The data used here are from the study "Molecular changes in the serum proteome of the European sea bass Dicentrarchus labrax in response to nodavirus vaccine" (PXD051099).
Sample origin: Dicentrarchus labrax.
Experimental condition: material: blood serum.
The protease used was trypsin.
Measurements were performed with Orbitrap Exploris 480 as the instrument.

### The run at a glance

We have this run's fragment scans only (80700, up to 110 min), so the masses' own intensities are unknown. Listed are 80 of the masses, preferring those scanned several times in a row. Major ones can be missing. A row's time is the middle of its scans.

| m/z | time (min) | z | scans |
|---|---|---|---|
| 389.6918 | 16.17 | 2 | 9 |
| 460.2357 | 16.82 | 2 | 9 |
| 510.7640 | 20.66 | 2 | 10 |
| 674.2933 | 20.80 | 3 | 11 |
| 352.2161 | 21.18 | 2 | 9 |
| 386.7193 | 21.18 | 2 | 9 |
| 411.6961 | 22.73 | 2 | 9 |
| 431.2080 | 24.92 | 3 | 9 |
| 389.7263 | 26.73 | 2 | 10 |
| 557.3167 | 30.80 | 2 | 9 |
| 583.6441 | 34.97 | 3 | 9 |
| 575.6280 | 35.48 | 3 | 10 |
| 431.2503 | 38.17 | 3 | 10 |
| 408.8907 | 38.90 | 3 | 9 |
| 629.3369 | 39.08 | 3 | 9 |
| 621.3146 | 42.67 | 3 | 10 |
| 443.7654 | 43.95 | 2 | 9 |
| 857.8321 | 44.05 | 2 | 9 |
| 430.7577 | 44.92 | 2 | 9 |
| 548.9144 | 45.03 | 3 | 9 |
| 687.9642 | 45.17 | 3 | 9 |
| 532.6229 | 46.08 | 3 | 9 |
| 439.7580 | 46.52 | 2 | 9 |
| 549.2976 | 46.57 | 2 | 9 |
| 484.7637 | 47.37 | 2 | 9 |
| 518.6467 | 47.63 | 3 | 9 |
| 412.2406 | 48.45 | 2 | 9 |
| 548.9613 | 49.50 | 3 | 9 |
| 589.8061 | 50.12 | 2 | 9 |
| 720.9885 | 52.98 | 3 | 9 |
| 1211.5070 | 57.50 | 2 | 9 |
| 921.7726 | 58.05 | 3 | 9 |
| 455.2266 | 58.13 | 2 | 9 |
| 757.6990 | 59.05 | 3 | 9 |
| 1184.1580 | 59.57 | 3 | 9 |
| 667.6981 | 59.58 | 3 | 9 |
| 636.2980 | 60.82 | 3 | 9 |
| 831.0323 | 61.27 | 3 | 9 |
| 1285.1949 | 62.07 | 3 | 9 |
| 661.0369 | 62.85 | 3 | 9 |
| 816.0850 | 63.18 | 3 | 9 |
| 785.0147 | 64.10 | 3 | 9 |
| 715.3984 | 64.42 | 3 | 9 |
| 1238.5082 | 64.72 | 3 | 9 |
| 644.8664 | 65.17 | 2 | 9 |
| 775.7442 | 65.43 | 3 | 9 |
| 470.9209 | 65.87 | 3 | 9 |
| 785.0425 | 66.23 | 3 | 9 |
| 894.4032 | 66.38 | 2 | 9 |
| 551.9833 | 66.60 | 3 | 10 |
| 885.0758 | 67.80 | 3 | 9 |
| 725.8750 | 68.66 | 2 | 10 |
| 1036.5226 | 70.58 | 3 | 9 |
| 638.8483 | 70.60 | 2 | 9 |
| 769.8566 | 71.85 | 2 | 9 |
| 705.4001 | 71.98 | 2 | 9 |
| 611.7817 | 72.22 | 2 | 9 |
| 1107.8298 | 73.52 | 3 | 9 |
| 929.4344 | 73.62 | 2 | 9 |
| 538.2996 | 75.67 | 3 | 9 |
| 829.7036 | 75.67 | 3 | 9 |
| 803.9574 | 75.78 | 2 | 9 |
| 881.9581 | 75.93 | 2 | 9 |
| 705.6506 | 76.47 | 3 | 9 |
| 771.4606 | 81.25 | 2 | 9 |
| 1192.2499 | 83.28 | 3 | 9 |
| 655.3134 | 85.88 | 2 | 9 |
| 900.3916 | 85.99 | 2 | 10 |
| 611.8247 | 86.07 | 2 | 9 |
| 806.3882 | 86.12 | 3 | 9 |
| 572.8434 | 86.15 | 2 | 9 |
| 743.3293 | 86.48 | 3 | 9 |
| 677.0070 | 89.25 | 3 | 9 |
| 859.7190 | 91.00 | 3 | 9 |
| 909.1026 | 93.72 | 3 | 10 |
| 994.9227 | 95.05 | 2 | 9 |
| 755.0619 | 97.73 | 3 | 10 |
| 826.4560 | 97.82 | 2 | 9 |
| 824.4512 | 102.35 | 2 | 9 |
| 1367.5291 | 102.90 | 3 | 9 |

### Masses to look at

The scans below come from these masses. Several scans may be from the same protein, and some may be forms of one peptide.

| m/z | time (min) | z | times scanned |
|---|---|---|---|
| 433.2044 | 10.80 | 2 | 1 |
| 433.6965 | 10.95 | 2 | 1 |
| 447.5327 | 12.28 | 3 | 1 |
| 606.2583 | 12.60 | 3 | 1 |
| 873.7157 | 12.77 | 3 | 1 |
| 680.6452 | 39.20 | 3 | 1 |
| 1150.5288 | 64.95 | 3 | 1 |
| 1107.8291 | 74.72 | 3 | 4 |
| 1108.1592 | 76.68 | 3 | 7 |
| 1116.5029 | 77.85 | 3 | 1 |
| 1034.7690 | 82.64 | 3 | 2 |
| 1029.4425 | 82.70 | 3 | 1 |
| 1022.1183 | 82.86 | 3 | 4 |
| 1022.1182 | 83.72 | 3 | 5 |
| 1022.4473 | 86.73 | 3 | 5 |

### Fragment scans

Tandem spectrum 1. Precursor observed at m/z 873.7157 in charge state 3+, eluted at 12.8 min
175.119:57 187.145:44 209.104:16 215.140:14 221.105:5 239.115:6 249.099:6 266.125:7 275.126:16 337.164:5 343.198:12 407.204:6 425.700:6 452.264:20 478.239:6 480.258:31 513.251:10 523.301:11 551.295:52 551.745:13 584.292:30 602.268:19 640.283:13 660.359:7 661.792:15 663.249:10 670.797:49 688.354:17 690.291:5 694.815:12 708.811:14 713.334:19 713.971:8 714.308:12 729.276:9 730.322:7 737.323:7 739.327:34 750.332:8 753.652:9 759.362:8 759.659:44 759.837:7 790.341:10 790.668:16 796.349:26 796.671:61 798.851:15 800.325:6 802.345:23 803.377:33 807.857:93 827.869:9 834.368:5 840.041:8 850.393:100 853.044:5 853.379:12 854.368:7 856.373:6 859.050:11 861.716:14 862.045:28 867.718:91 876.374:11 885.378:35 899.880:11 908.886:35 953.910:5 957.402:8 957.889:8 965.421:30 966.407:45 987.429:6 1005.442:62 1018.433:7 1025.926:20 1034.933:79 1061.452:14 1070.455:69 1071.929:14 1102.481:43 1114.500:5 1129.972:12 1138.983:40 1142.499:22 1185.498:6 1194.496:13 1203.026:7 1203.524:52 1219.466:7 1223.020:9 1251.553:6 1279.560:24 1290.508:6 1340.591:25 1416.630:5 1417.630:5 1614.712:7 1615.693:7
Hits:
#1 TLQHAHDSDHHHTHDHEAGSGHR (confidence 99%)
Interpreted peaks: y8 850.393 | y14(2+) 807.857 | prec-18(3+) 867.718 | y18(2+) 1034.933 | y19(2+) 1070.455 | b9 1005.442 | y1 175.119 | y11 1203.524 | b5 551.295 | y12(2+) 670.797 | y17(2+) 966.407 | a2 187.145 | y20(3+) 759.659 | y10 1102.481 | y20(2+) 1138.983 | y16(2+) 908.886 | b15(2+) 885.378 | y13(2+) 739.327 | b7 803.377 | b4 480.258 | y6 584.292 | y9 965.421 | y12 1340.591 | b11 1279.560 | y21(3+) 802.345 | b10 1142.499 | a4 452.264 | y18-18(2+) 1025.926 | y7 713.334 | y11(2+) 602.268 | b6 688.354 | int HA 209.104 | int HH 275.126 | y14-18(2+) 798.851 | y12-18(2+) 661.792 | b12(2+) 708.811 | b2 215.140 | y19-18(2+) 1061.452 | y21-17(2+) 1194.496 | y10(2+) 551.745 | b11(2+) 640.283 | y20-18(2+) 1129.972 | b3 343.198 | a5 523.301 | b15-18(2+) 876.374 | y16-18(2+) 899.880 | y5 513.251 | b22(2+) 1223.020 | b14(2+) 827.869 | b13-18(2+) 750.332 | y22(3+) 840.041 | y17-17(2+) 957.889 | y17-18(2+) 957.402 | b17(2+) 1018.433 | y13-18(2+) 730.322 | a6 660.359 | y14 1614.712 | int QH 266.125 | y8(2+) 425.700 | b9-18 987.429 | int HT 239.115 | y15-18(2+) 856.373 | int QHA 337.164 | int HT-18 221.105 | b12 isotope 1417.630 | b12 1416.630 | a10 1114.500 | b16(2+) 953.910

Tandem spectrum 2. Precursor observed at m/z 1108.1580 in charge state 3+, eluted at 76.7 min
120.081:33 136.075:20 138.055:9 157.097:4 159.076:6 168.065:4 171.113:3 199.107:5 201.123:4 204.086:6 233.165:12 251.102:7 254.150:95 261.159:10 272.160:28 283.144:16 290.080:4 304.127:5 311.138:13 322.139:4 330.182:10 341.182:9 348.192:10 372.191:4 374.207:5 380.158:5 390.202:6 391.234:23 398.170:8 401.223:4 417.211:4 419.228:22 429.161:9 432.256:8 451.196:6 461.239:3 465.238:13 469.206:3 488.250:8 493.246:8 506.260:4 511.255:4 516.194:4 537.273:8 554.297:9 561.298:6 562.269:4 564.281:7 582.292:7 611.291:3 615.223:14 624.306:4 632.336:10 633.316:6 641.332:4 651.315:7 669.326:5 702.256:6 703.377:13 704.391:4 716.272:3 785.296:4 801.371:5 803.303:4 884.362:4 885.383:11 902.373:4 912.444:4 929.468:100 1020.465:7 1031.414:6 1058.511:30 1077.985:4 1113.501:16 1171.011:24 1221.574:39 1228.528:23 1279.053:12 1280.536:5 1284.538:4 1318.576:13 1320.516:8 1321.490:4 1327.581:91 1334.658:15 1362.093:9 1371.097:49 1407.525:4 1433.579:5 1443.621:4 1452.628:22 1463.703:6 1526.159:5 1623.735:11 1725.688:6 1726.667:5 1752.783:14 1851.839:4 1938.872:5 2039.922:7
Hits:
#1 ASLFYSPTN(deam)DADTSVEC(cam)EIYEPEAAEREK (confidence 99%)
Interpreted peaks: y8 929.468 | b3-18 254.150 | y23(2+) 1327.581 | y24(2+) 1371.097 | y10 1221.574 | imm F 120.081 | y9 1058.511 | b3 272.160 | y20(2+) 1171.011 | y21(2+) 1228.528 | a4 391.234 | b4 419.228 | y25(2+) 1452.628 | imm Y 136.075 | int FY-28 283.144 | y19(2+) 1113.501 | y11 1334.658 | int PTN(deam)DAD 615.223 | y14 1752.783 | y6 703.377 | y23-18(2+) 1318.576 | y8(2+) 465.238 | int FY 311.138 | y22(2+) 1279.053 | int LF-28 233.165 | y13 1623.735 | int LF 261.159 | int SLF 348.192 | int SLF-18 330.182 | y5 632.336 | a5 554.297 | y24-18(2+) 1362.093 | int PTN(deam)D 429.161 | int FYS 398.170 | y3 432.256 | y17(2+) 1020.465 | y17 2039.922 | b5-18 564.281 | b5 582.292 | int YS 251.102 | b6-18 651.315 | b2 159.076 | y12 1463.703 | y4 561.298 | b6 669.326 | int PT 199.107 | y26(2+) 1526.159 | int FYS-18 380.158 | y16 1938.872 | int SLFY 511.255 | y8-17 912.444 | y25-18(2+) 1443.621 | int SL 201.123 | a6 641.332 | y18(2+) 1077.985 | y15 1851.839 | b4-18 401.223 | int EC(cam) 290.080 | int PT-28 171.113 | y10(2+) 611.291

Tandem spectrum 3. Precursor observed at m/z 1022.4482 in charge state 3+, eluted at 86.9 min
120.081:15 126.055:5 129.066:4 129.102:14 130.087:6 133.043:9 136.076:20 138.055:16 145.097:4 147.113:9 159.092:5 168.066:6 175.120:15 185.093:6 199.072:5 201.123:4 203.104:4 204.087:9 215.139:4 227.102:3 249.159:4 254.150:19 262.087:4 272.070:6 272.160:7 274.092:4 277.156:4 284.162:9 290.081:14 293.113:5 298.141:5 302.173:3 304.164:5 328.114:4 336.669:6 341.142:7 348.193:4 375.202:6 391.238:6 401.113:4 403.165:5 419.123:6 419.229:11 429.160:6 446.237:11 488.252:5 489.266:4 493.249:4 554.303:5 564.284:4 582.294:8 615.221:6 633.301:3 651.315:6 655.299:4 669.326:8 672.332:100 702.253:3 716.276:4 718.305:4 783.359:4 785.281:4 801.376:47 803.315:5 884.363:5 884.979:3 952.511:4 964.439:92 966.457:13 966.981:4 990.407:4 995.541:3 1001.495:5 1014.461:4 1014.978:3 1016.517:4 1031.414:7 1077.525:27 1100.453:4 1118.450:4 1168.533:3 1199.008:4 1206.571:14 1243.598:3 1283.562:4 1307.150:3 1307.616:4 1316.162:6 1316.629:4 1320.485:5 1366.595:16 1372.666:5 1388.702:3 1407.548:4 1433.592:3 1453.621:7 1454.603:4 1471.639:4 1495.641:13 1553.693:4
Against scan 2, this peptide measures about 257.13 Da lighter. The peaks in common include that scan's b3, b4, b5 and b6. Shifted by that mass: scan 2's y3 to 175.120 (y1 here), y4 to 304.164 (y2 here), y5 to 375.202 (y3 here), y6 to 446.237 (y4 here), y8 to 672.332 (y6 here).
Hits:
#1 ASLFYSPTN(deam)DADTSVEC(cam)EIYEPEAAER (confidence 90%)
Interpreted peaks: y6 672.332 | y8 964.439 | y7 801.376 | y9 1077.525 | imm Y 136.076 | b3-18 254.150 | y11 1366.595 | imm F 120.081 | y1 175.120 | int EC(cam) 290.081 | y10 1206.571 | y12 1495.641 | b4 419.229 | y4 446.237 | imm C(cam) 133.043 | b6 669.326 | b5 582.294 | b3 272.160 | b14-18 1453.621 | int SP 185.093 | y3 375.202 | y6(2+) 336.669 | b6-18 651.315 | a4 391.238 | int PTN(deam)D 429.160 | int EC(cam)-18 272.070 | int EC(cam)E 419.123 | int PEA 298.141 | int YE 293.113 | y2 304.164 | int C(cam)EI 403.165 | int SL 201.123 | b5-18 564.284 | b14 1471.639 | int SLF 348.193 | y7-18 783.359 | y6-17 655.299 | int EC(cam)E-18 401.113 | int EC(cam)-28 262.087 | y21(2+) 1199.008 | b14-17 1454.603 | b15-17 1553.693 | b12 1283.562 | int IY-28 249.159 | int IY 277.156 | int EP 227.102 | b11 1168.533

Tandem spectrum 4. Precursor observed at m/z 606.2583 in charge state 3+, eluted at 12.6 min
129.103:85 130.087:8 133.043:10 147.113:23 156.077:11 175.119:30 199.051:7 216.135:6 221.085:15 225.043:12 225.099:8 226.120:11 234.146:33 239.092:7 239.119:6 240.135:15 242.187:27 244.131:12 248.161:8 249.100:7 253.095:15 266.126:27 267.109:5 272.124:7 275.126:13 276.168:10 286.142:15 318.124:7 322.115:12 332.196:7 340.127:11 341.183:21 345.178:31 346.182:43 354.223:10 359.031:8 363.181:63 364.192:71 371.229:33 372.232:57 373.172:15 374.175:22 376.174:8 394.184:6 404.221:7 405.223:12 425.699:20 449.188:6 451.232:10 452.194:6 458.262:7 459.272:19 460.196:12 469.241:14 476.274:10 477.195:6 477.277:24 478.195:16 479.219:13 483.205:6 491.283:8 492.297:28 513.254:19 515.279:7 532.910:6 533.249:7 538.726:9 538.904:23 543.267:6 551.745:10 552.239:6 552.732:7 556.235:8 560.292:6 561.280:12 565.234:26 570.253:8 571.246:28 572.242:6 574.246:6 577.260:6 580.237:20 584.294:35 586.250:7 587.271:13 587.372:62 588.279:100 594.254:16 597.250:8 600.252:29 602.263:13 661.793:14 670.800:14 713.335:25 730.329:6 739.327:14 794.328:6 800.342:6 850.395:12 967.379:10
Compared with scan 1, this peptide measures about 802.37 Da lighter. Shared peaks include scan 1's y6, y7, y8, y8(2+), y10(2+), y11(2+), y12(2+) and y13(2+). Moved by the same mass, divided by the ion's charge: that scan's b10 to 340.127 (b3 here), b11(2+) to 239.092 (b4(2+) here), b16(2+) to 552.732 (b9(2+) here).
Hits:
#1 SDHHHTHDHEAGSGHR (confidence 99%)
Interpreted peaks: y6 584.294 | y1 175.119 | prec-18(3+) 600.252 | y7 713.335 | y14(3+) 538.904 | y8(2+) 425.699 | y5 513.254 | y12(2+) 670.800 | y13(2+) 739.327 | y12-18(2+) 661.793 | y11(2+) 602.263 | y8 850.395 | b3-18 322.115 | b3 340.127 | y10(2+) 551.745 | b8 967.379 | b4(2+) 239.092 | b9(2+) 552.732 | y13-18(2+) 730.329 | y9(2+) 483.205

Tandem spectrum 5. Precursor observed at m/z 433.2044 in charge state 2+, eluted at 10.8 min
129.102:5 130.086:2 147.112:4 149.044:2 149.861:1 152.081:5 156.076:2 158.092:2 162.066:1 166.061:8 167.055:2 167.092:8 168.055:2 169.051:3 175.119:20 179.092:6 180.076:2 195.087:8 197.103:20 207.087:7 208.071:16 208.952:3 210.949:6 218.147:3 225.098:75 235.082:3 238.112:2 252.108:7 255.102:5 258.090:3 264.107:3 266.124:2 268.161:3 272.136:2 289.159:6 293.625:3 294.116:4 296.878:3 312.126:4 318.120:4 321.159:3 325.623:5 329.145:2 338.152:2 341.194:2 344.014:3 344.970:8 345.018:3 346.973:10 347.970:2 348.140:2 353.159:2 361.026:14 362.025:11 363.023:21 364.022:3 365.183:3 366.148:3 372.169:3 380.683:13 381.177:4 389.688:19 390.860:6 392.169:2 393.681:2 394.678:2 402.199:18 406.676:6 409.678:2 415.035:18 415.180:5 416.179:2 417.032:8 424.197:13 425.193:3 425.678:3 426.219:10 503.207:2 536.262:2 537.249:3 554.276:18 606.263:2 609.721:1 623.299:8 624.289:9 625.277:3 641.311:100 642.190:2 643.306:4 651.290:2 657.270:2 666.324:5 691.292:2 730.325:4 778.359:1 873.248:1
Hits:
#1 SHSQHNR (confidence 99%)
Interpreted peaks: y5 641.311 | b2 225.098 | a2 197.103 | y1 175.119 | y6(2+) 389.688 | y4 554.276 | y6-18(2+) 380.683 | prec-18(2+) 424.197 | y3 426.219 | y5-17 624.289 | y5-18 623.299 | b2-18 207.087 | int HN 252.108 | y2 289.159 | b3-18 294.116 | b3 312.126 | y6-17(2+) 381.177 | y5(2+) 321.159 | y4-17 537.249 | y2-17 272.136 | y1-17 158.092 | int HSQ 353.159 | int QH 266.124 | b6 691.292

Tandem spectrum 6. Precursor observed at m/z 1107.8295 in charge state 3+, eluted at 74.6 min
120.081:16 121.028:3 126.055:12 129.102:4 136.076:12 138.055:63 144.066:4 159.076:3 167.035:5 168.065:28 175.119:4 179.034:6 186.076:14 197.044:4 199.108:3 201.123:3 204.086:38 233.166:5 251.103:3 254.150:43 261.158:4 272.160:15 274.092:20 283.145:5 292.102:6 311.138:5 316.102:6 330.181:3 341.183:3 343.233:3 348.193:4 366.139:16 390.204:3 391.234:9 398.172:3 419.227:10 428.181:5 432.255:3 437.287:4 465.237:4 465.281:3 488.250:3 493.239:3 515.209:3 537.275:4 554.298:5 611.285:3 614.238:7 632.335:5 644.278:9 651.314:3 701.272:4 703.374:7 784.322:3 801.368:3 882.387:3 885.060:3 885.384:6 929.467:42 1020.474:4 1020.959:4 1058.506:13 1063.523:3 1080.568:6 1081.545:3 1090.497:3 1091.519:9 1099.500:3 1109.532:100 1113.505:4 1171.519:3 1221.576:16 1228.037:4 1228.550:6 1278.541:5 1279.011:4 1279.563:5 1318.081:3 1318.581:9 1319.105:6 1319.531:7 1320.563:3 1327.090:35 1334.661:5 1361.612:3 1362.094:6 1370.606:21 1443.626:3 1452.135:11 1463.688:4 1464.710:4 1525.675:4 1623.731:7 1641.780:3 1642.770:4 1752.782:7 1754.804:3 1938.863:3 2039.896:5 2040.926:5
Against scan 2, this peptide measures about 0.99 Da lighter. Recurring here: scan 2's y11, y12, y13, y14, y16, y17, y17(2+) and y19(2+). Moved by the same mass, divided by the ion's charge: scan 2's y21(2+) to 1228.037, y22(2+) to 1278.541, y23(2+) to 1327.090, y24(2+) to 1370.606, y25(2+) to 1452.135.
Hits:
#1 ASLFYSPTNDADTSVEC(cam)EIYEPEAAEREK (confidence 99%)
Interpreted peaks: b3-18 254.150 | y8 929.467 | y23(2+) 1327.090 | y24(2+) 1370.606 | y10 1221.576 | imm F 120.081 | b3 272.160 | y9 1058.506 | imm Y 136.076 | y25(2+) 1452.135 | b4 419.227 | a4 391.234 | y23-17(2+) 1318.581 | y6 703.374 | y14 1752.782 | int PTNDAD 614.238 | y13 1623.731 | y24-17(2+) 1362.094 | y11 1334.661 | y22(2+) 1278.541 | y5 632.335 | y17 2039.896 | y8(2+) 465.237 | y19(2+) 1113.505 | y17(2+) 1020.474 | y21(2+) 1228.037 | int SLF 348.193 | y26(2+) 1525.675 | y1-18 129.102 | y12 1463.688 | y25-17(2+) 1443.626 | y23-18(2+) 1318.081 | int FYS 398.172 | y24-18(2+) 1361.612 | b2 159.076 | y16 1938.863 | int SLF-18 330.181 | b6-18 651.314 | y10(2+) 611.285 | y3 432.255

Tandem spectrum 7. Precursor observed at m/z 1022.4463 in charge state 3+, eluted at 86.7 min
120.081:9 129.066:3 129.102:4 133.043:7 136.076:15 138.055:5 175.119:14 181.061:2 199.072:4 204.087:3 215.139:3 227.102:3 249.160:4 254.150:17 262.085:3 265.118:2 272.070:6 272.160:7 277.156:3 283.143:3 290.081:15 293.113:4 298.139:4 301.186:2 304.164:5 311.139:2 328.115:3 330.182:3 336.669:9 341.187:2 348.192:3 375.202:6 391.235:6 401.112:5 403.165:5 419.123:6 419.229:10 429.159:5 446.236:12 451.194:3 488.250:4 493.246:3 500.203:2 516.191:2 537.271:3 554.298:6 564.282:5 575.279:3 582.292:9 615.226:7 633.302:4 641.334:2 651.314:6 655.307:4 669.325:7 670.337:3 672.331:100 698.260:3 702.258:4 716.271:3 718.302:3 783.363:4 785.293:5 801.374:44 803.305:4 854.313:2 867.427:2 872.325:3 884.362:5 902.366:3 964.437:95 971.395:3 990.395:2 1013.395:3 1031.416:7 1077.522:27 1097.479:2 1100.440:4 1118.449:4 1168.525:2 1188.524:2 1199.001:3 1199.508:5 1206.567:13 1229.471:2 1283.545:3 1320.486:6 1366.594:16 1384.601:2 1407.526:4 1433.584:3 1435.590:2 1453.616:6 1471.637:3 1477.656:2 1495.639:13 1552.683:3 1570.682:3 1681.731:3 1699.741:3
Same precursor as scan 3 and at about the same time. The peaks in common include scan 3's y6(2+), y7, y8, y9, y10, y11, y12 and y21(2+).
Hits:
#1 ASLFYSPTN(deam)DADTSVEC(cam)EIYEPEAAER (confidence 95%)
Interpreted peaks: y6 672.331 | y8 964.437 | y7 801.374 | y9 1077.522 | b3-18 254.150 | y11 1366.594 | imm Y 136.076 | int EC(cam) 290.081 | y1 175.119 | y10 1206.567 | y12 1495.639 | y4 446.236 | b4 419.229 | imm F 120.081 | y6(2+) 336.669 | b5 582.292 | int PTN(deam)DAD 615.226 | b6 669.325 | imm C(cam) 133.043 | b3 272.160 | int EC(cam)-18 272.070 | b14-18 1453.616 | b6-18 651.314 | y3 375.202 | a4 391.235 | a5 554.298 | int EC(cam)E 419.123 | y21(2+) isotope 1199.508 | b5-18 564.282 | int PTN(deam)D 429.159 | int EC(cam)E-18 401.112 | y2 304.164 | int C(cam)EI 403.165 | int YE 293.113 | int PEA 298.139 | y7-18 783.363 | int IY-28 249.160 | y6-17 655.307 | b15 1570.682 | b14 1471.637 | int EC(cam)-28 262.085 | y21(2+) 1199.001 | y5 575.279 | b15-18 1552.683 | int EP 227.102 | b16 1699.741 | int SLF-18 330.182 | int SLF 348.192 | y14 1681.731 | int IY 277.156 | b12 1283.545 | int FY-28 283.143 | b10 1097.479 | b8 867.427 | int FY 311.139 | a6 641.334 | b13 1384.601 | int YE-28 265.118 | b11 1168.525

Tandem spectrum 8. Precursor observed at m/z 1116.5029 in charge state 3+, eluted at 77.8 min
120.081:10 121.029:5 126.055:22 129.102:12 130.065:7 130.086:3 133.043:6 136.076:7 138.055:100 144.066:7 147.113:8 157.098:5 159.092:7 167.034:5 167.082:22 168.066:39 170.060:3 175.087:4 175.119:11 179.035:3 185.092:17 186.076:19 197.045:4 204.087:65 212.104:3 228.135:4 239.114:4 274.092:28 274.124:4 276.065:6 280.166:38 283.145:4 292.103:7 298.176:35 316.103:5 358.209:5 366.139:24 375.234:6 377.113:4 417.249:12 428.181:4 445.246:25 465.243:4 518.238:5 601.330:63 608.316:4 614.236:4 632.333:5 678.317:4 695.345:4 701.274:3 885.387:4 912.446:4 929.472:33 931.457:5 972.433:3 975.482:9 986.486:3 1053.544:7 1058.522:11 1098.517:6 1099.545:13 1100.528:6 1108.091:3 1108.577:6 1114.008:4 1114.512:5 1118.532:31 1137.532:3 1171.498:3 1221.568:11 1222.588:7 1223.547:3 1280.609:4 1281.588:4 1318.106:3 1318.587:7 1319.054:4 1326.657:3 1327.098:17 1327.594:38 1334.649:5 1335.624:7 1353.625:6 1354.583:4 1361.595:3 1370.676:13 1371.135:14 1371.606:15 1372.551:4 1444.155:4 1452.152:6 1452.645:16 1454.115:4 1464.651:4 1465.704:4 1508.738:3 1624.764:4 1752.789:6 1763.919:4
Hits:
#1 (+26)-ASLFYSPTNDADTSVEC(cam)EIYEPEAAEREK (confidence 35%)
Interpreted peaks: b3-18 280.166 | y23(2+) isotope 1327.594 | b3 298.176 | y8 929.472 | b4 445.246 | b2-18 167.082 | y23(2+) 1327.098 | b2 185.092 | y25(2+) isotope 1452.645 | y1-18 129.102 | a4 417.249 | y9 1058.522 | y10 1221.568 | imm F 120.081 | y1 147.113 | imm Y 136.076 | y23-17(2+) 1318.587 | y2-17(2+) 130.065 | imm C(cam) 133.043 | y14 1752.789 | y25(2+) 1452.152 | a2 157.098 | y5 632.333 | y11 1334.649 | y8-17 912.446 | b5 608.316 | y8(2+) 465.243 | b6 695.345 | int PTND 428.181 | y1-17 130.086 | y24-18(2+) 1361.595

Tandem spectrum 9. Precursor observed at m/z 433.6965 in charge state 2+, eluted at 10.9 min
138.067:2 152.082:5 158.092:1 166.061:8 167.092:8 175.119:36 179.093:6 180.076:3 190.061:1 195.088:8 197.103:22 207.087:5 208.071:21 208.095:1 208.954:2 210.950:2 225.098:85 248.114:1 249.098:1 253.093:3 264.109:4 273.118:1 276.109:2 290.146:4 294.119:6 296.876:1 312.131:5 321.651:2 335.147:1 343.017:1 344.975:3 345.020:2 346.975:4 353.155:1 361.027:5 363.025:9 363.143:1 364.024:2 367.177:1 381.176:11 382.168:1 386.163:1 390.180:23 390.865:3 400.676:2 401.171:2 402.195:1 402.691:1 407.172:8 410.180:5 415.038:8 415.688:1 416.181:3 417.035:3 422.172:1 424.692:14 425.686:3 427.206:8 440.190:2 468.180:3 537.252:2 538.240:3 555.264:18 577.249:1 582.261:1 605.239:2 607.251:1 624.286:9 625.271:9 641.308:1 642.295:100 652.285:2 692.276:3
Compared with scan 5, this peptide measures about 0.98 Da heavier. The peaks in common include that scan's b2, b3 and y1. Shifted by that mass: scan 5's b6 to 692.276, y2 to 290.146, y3 to 427.206, y4 to 555.264, y5 to 642.295.
Hits:
#1 SHSQHN(deam)R (confidence 99%)
Interpreted peaks: y5 642.295 | b2 225.098 | y1 175.119 | y6(2+) 390.180 | a2 197.103 | y4 555.264 | prec-18(2+) 424.692 | y6-18(2+) 381.176 | y5-18 624.286 | y5-17 625.271 | y3 427.206 | b3-18 294.119 | b3 312.131 | b2-18 207.087 | y3-17 410.180 | y2 290.146 | b6 692.276 | int HN(deam) 253.093 | y4-17 538.240 | y4-18 537.252 | b4 440.190 | y5(2+) 321.651 | y1-17 158.092 | int HSQ-18 335.147 | int HSQ 353.155 | b5 577.249 | y2-17 273.118

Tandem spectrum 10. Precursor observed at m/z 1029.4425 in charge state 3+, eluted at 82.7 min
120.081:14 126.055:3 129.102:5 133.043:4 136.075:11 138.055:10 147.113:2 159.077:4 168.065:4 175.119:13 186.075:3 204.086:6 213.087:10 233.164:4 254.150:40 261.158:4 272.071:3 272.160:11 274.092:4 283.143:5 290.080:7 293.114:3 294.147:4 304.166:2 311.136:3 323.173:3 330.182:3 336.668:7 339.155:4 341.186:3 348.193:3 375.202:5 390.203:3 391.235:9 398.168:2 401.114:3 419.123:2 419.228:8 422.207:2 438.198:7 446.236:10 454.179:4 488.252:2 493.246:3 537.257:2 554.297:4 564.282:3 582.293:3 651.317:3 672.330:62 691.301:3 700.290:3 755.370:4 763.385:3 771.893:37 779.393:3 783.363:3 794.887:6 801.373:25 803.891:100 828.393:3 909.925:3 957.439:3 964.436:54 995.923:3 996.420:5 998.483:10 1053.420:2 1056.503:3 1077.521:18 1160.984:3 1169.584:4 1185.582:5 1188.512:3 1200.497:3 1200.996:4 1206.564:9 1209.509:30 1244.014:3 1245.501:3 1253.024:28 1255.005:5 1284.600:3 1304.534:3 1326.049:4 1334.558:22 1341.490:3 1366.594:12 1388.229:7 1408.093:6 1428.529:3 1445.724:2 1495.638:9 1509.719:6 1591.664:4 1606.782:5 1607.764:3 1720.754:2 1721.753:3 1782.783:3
Relative to scan 3, this peptide measures about 20.98 Da heavier. The peaks in common include that scan's y6, y6(2+), y7, y8, y9, y10, y11 and y12. Shifted by that mass, divided by the ion's charge: that scan's b12 to 1304.534, y21(2+) to 1209.509.
Hits:
#1 ASLFYSPTNDADTSVEC(cam)EIYEPEAAER and a sodium ion in place of a proton (+21.982 Da), position not fixed by the fragments (confidence 90%)
Interpreted peaks: y6 672.330 | y8 964.436 | b3-18 254.150 | y21(2+) 1209.509 | y22(2+) 1253.024 | y7 801.373 | y23(2+) 1334.558 | y9 1077.521 | imm F 120.081 | y1 175.119 | y11 1366.594 | imm Y 136.075 | b3 272.160 | y4 446.236 | y10 1206.564 | y12 1495.638 | a4 391.235 | b4 419.228 | int EC(cam) 290.080 | y6(2+) 336.668 | y24(2+) 1408.093 | y17(2+) isotope 996.420 | y3 375.202 | y21-17(2+) 1200.996 | y23-17(2+) 1326.049 | int LF 261.158 | int LF-28 233.164 | a5 554.297 | imm C(cam) 133.043 | b2 159.077 | b16 isotope 1721.753 | y22-18(2+) 1244.014 | y7-18 783.363 | int SLF-18 330.182 | y17(2+) 995.923 | int SLF 348.193 | int EC(cam)E-18 401.114 | b12 1304.534 | y15 1782.783 | int YE 293.114 | b6-18 651.317 | y21-18(2+) 1200.497 | y20(2+) 1160.984 | b5-18 564.282 | b5 582.293 | int EC(cam)-18 272.071 | y2 304.166 | b16 1720.754 | int FYS 398.168 | y18(2+) 1053.420 | int EC(cam)E 419.123

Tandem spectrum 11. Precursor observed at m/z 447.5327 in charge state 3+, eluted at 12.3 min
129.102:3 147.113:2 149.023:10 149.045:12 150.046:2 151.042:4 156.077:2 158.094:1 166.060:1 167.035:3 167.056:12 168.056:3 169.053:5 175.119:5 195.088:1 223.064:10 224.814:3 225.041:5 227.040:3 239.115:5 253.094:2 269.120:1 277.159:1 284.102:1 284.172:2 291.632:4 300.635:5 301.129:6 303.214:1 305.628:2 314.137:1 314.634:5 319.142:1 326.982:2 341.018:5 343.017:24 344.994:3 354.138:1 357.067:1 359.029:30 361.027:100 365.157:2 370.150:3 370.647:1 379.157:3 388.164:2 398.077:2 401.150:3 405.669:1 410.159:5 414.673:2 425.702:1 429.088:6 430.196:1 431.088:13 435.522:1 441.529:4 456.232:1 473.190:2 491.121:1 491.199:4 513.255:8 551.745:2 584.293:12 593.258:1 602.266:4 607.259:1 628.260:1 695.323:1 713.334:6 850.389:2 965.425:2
Against scan 4, the neutral mass is about 476.18 Da lighter. Shared peaks include that scan's y1, y5, y6, y7, y8, y8(2+), y10(2+) and y11(2+). Moved by the same mass: scan 4's b8 to 491.199 (b4 here).
Hits:
#1 HTHDHEAGSGHR (confidence 99%)
Interpreted peaks: y6 584.293 | y5 513.255 | y7 713.334 | y1 175.119 | b5(2+) 314.634 | b2 239.115 | y11(2+) 602.266 | prec-18(3+) 441.529 | b4 491.199 | b6(2+) 379.157 | b6-18(2+) 370.150 | b5-18(2+) 305.628 | b4-18 473.190 | y8 850.389 | y10(2+) 551.745 | y9 965.425 | b7(2+) 414.673 | y8(2+) 425.702 | y4 456.232 | b5 628.260 | b7-18(2+) 405.669 | y11-18(2+) 593.258 | y7-18 695.323 | y1-17 158.094

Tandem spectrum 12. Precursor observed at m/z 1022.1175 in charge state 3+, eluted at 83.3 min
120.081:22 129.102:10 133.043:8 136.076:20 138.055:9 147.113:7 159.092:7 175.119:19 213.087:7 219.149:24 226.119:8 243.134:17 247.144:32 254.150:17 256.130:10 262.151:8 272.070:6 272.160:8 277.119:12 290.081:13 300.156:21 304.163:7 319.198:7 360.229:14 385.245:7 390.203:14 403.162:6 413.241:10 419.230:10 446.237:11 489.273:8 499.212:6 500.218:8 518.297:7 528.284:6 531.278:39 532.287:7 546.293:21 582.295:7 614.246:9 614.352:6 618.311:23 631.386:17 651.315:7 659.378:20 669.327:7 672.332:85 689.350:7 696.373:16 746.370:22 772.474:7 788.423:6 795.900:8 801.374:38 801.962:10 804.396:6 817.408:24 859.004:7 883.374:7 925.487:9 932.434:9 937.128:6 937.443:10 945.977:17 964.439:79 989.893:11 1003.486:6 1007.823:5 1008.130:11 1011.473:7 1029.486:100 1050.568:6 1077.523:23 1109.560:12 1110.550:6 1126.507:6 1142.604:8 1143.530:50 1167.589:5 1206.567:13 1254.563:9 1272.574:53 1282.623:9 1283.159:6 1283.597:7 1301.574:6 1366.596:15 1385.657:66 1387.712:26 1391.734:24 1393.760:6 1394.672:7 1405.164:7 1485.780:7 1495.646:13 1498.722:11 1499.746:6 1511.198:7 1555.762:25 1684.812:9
Relative to scan 7, the neutral mass is about 0.99 Da lighter. Recurring here: scan 7's y4, y6, y7, y8, y9, y10, y11 and y12.
Hits:
#1 ASLFYSPTNDADTSVEC(cam)EIYEPEAAER (confidence 99%)
Interpreted peaks: y6 672.332 | y8 964.439 | y7 801.374 | y9 1077.523 | imm F 120.081 | imm Y 136.076 | y1 175.119 | b3-18 254.150 | y11 1366.596 | y10 1206.567 | y12 1495.646 | y4 446.237 | b4 419.230 | int PTNDAD 614.246 | imm C(cam) 133.043 | b3 272.160 | b6 669.327 | b5 582.295 | b6-18 651.315 | y2 304.163 | int PTNDA 499.212
Another precursor seems to contribute: FVLEGILENPDAGASPDATK, 2+, precursor 1022.52. Ions: y1 147.113 | b2 247.144 | y3 319.198 | b3 360.229 | b4 489.273 | y5 531.278 | b5 546.293 | y6 618.311 | b6 659.378 | y7 689.350 | y8 746.370 | y9 817.408 | y10 932.434 | y11 1029.486 | y12 1143.530 | y13 1272.574 | y14 1385.657 | y16 1555.762 | y17 1684.812

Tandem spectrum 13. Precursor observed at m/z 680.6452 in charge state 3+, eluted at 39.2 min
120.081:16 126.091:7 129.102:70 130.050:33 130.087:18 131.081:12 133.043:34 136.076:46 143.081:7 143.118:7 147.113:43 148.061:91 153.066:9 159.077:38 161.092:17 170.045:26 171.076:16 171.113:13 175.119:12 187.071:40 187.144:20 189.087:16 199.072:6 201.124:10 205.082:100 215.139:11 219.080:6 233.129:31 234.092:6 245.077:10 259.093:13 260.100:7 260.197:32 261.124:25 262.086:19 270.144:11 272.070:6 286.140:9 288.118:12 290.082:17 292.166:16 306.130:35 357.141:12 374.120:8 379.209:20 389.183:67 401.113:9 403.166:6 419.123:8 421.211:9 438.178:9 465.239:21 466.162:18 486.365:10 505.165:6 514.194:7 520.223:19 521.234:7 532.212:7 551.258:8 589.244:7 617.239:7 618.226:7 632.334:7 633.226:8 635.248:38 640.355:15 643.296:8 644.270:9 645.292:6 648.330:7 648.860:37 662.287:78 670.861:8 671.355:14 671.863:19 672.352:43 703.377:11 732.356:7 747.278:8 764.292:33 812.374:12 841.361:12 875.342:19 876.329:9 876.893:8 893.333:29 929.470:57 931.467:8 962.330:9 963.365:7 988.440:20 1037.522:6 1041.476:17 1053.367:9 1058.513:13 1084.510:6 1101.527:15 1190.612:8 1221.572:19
Compared with scan 6, this peptide measures about 1281.55 Da lighter. The peaks in common include that scan's y5, y6, y8, y8(2+), y9 and y10.
Hits:
#1 TSVEC(cam)EIYEPEAAEREK (confidence 99%)
Interpreted peaks: y1-18 129.102 | y8 929.470 | imm Y 136.076 | y1 147.113 | imm C(cam) 133.043 | y8(2+) 465.239 | y10 1221.572 | y1-17 130.087 | a2 161.092 | b2-18 171.076 | b2 189.087 | y9 1058.513 | y13(2+) 812.374 | b3-18 270.144 | y6 703.377 | y14(2+) 876.893 | y5 632.334 | y12(2+) 732.356

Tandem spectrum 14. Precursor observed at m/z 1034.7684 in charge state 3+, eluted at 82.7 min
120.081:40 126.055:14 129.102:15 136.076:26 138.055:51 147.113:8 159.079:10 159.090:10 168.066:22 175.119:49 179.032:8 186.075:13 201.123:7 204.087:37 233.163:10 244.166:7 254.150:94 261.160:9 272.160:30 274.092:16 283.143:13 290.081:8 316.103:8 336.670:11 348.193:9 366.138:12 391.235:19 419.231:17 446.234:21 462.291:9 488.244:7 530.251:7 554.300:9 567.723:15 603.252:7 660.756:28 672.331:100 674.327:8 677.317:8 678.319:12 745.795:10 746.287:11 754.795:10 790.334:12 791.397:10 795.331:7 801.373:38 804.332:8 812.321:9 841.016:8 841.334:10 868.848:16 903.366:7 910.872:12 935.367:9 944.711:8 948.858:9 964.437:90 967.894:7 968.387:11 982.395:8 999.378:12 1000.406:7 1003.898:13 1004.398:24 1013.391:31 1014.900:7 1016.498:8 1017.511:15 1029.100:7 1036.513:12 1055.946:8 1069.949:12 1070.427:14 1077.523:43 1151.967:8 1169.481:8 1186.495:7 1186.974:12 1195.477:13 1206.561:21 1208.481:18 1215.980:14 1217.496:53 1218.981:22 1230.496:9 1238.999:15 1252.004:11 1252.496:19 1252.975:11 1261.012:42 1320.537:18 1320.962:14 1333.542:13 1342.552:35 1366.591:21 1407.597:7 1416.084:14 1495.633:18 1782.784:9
Relative to scan 12, this peptide measures about 37.95 Da heavier. Shared peaks include that scan's y4, y6, y7, y8, y9, y10, y11 and y12.
Hits:
#1 ASLFYSPTNDADTSVEC(cam)EIYEPEAAER, carrying a potassium ion in place of a proton (+37.956 Da) at an undetermined site (confidence 90%)
Interpreted peaks: y6 672.331 | b3-18 254.150 | y8 964.437 | y21(2+) 1217.496 | y1 175.119 | y9 1077.523 | y22(2+) 1261.012 | imm F 120.081 | y7 801.373 | y23(2+) 1342.552 | b3 272.160 | imm Y 136.076 | y17(2+) isotope 1004.398 | y10 1206.561 | y11 1366.591 | y4 446.234 | y22-17(2+) 1252.496 | a4 391.235 | y12 1495.633 | y21-18(2+) 1208.481 | b4 419.231 | y24(2+) 1416.084 | y17(2+) 1003.898 | y23-18(2+) 1333.542 | y22-18(2+) 1252.004 | y6(2+) 336.670 | y16(2+) 968.387 | b2 159.079 | int LF-28 233.163 | int SLF 348.193 | y15 1782.784 | int LF 261.160 | int EC(cam) 290.081 | int SL 201.123 | prec-17(3+) 1029.100 | y9-18(2+) 530.251 | a3 244.166

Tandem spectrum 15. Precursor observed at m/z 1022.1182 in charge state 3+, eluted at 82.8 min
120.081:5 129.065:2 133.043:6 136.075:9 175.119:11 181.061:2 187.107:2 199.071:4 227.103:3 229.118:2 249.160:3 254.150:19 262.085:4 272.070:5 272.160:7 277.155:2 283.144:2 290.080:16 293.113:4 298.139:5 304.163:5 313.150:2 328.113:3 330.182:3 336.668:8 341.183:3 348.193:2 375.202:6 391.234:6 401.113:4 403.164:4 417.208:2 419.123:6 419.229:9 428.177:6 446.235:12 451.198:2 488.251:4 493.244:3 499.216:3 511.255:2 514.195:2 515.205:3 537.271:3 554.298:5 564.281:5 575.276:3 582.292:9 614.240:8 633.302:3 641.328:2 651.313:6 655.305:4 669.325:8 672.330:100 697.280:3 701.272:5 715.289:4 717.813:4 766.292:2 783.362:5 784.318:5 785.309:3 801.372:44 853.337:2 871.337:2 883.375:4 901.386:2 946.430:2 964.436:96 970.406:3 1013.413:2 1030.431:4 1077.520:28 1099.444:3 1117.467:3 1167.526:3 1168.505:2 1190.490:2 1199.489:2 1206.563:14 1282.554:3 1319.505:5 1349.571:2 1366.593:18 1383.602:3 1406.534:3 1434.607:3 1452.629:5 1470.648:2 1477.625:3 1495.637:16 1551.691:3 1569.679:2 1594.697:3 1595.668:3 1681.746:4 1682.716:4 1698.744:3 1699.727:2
The same precursor as scan 12. The peaks in common include scan 12's y4, y6, y7, y8, y9, y10, y11 and y12.
Hits:
#1 ASLFYSPTNDADTSVEC(cam)EIYEPEAAER (confidence 99%)
Interpreted peaks: y6 672.330 | y8 964.436 | y7 801.372 | y9 1077.520 | b3-18 254.150 | y11 1366.593 | int EC(cam) 290.080 | y12 1495.637 | y10 1206.563 | y4 446.235 | y1 175.119 | b4 419.229 | b5 582.292 | imm Y 136.075 | b6 669.325 | y6(2+) 336.668 | int PTNDAD 614.240 | b3 272.160 | imm C(cam) 133.043 | int EC(cam)E 419.123 | a4 391.234 | int PTND 428.177 | y3 375.202 | b6-18 651.313 | a5 554.298 | imm F 120.081 | int EC(cam)-18 272.070 | y7-18 783.362 | b14-18 1452.629 | int PEA 298.139 | y2 304.163 | b5-18 564.281 | int C(cam)EI 403.164 | y15-17(2+) 883.375 | int EC(cam)E-18 401.113 | y6-17 655.305 | y14 1681.746 | int YE 293.113 | int EC(cam)-28 262.085 | b15-18 1551.691 | y5 575.276 | y12-18 1477.625 | int SLF-18 330.182 | b16 1698.744 | int IY-28 249.160 | b12 1282.554 | b13 1383.602 | int EP 227.103 | b11 1167.526 | y13 1594.697 | int PTNDA 499.216 | a6 641.328 | int IY 277.155 | y8-18 946.430 | int VE 229.118 | b14 1470.648 | int SLF 348.193 | int SLFY 511.255 | int SV 187.107 | y11-17 1349.571 | int PTN 313.150

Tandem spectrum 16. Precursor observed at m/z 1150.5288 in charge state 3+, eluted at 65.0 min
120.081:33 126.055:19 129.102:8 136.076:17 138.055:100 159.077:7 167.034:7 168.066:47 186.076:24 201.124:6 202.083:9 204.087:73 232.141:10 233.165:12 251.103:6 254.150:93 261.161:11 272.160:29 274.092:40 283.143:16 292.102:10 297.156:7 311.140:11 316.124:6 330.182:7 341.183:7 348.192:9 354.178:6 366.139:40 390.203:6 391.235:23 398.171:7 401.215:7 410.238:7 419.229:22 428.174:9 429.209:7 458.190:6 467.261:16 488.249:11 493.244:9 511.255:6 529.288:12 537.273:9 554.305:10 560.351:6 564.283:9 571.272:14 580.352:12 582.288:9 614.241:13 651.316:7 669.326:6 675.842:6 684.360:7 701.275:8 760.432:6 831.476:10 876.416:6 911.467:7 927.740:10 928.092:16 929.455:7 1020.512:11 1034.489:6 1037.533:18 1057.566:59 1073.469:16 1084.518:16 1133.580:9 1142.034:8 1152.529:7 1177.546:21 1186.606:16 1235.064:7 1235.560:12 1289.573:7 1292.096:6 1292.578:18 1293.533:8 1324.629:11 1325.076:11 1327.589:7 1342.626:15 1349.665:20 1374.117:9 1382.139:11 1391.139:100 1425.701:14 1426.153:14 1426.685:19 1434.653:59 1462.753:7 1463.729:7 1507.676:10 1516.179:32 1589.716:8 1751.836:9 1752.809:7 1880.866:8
Against scan 6, the neutral mass is about 128.10 Da heavier. The peaks in common include that scan's b2, b3 and b4. Shifted by that mass, divided by the ion's charge: scan 6's y3 to 560.351 (y4 here), y5 to 760.432 (y6 here), y6 to 831.476 (y7 here), y8 to 1057.566 (y9 here), y8(2+) to 529.288 (y9(2+) here).
Hits:
#1 ASLFYSPTNDADTSVEC(cam)EIYEPEAAEREKK (confidence 99%)
Interpreted peaks: y24(2+) 1391.139 | b3-18 254.150 | y25(2+) 1434.653 | y9 1057.566 | imm F 120.081 | y26(2+) 1516.179 | b3 272.160 | a4 391.235 | b4 419.229 | y20(2+) 1177.546 | y11 1349.665 | imm Y 136.076 | y10 1186.606 | int FY-28 283.143 | y18(2+) 1084.518 | y23(2+) 1342.626 | y25-17(2+) 1426.153 | int PTNDAD 614.241 | y9(2+) 529.288 | y21(2+) isotope 1235.560 | int LF-28 233.165 | y24-18(2+) 1382.139 | int FY 311.140 | int LF 261.161 | y26-17(2+) 1507.676 | y7 831.476 | y14 1751.836 | int SLF 348.192 | b5-18 564.283 | b5 582.288 | y1-18 129.102 | y27(2+) 1589.716 | y15 1880.866 | y19(2+) 1142.034 | y12 1462.753 | b6-18 651.316 | b2 159.077 | int FYS 398.171 | y21(2+) 1235.064 | int SLF-18 330.182 | b4-18 401.215 | y4 560.351 | b6 669.326 | int YS 251.103 | int SLFY 511.255 | y6 760.432 | int SL 201.124 | y22(2+) 1292.096 | y14(2+) 876.416

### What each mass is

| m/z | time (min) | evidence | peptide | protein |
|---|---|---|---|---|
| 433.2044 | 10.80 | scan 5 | SHSQHNR | Cystatin fetuin-B-type domain-containing protein (A0A8P4G3X5) |
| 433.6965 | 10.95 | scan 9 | SHSQHN(deam)R | Cystatin fetuin-B-type domain-containing protein (A0A8P4G3X5) |
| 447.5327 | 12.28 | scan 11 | HTHDHEAGSGHR | Cystatin fetuin-B-type domain-containing protein (A0A8P4G3X5) |
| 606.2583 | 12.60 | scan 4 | SDHHHTHDHEAGSGHR | Cystatin fetuin-B-type domain-containing protein (A0A8P4G3X5) |
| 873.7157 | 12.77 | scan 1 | TLQHAHDSDHHHTHDHEAGSGHR | Cystatin fetuin-B-type domain-containing protein (A0A8P4G3X5) |
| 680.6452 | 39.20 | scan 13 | TSVEC(cam)EIYEPEAAEREK | Cystatin fetuin-B-type domain-containing protein (A0A8P4G3X5) |
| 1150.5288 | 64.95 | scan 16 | ASLFYSPTNDADTSVEC(cam)EIYEPEAAEREKK | Cystatin fetuin-B-type domain-containing protein (A0A8P4G3X5) |
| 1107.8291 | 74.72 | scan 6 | ASLFYSPTNDADTSVEC(cam)EIYEPEAAEREK | Cystatin fetuin-B-type domain-containing protein (A0A8P4G3X5) |
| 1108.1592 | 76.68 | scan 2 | ASLFYSPTN(deam)DADTSVEC(cam)EIYEPEAAEREK | Cystatin fetuin-B-type domain-containing protein (A0A8P4G3X5) |
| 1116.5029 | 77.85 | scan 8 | (+26)-ASLFYSPTNDADTSVEC(cam)EIYEPEAAEREK (only a guess) | Cystatin fetuin-B-type domain-containing protein (A0A8P4G3X5), if the peptide is right |
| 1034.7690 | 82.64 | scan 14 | ASLFYSPTNDADTSVEC(cam)EIYEPEAAER + a potassium ion in place of a proton (+37.956 Da) (site open) | Cystatin fetuin-B-type domain-containing protein (A0A8P4G3X5) |
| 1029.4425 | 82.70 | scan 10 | ASLFYSPTNDADTSVEC(cam)EIYEPEAAER with a sodium ion in place of a proton (+21.982 Da); the site is not settled | Cystatin fetuin-B-type domain-containing protein (A0A8P4G3X5) |
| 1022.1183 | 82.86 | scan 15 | ASLFYSPTNDADTSVEC(cam)EIYEPEAAER | Cystatin fetuin-B-type domain-containing protein (A0A8P4G3X5) |
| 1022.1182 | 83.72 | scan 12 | ASLFYSPTNDADTSVEC(cam)EIYEPEAAER | Cystatin fetuin-B-type domain-containing protein (A0A8P4G3X5) |
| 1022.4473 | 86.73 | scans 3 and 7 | ASLFYSPTN(deam)DADTSVEC(cam)EIYEPEAAER | Cystatin fetuin-B-type domain-containing protein (A0A8P4G3X5) |

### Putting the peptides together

- Scans 1, 2, 3, 4, 5, 6, 7, 9, 10, 11, 12, 13, 14, 15 and 16: 8 peptides of Cystatin fetuin-B-type domain-containing protein (A0A8P4G3X5). These scans cover residues 238-267 and 310-339 of its 508 residues. Scan 8 may belong here too.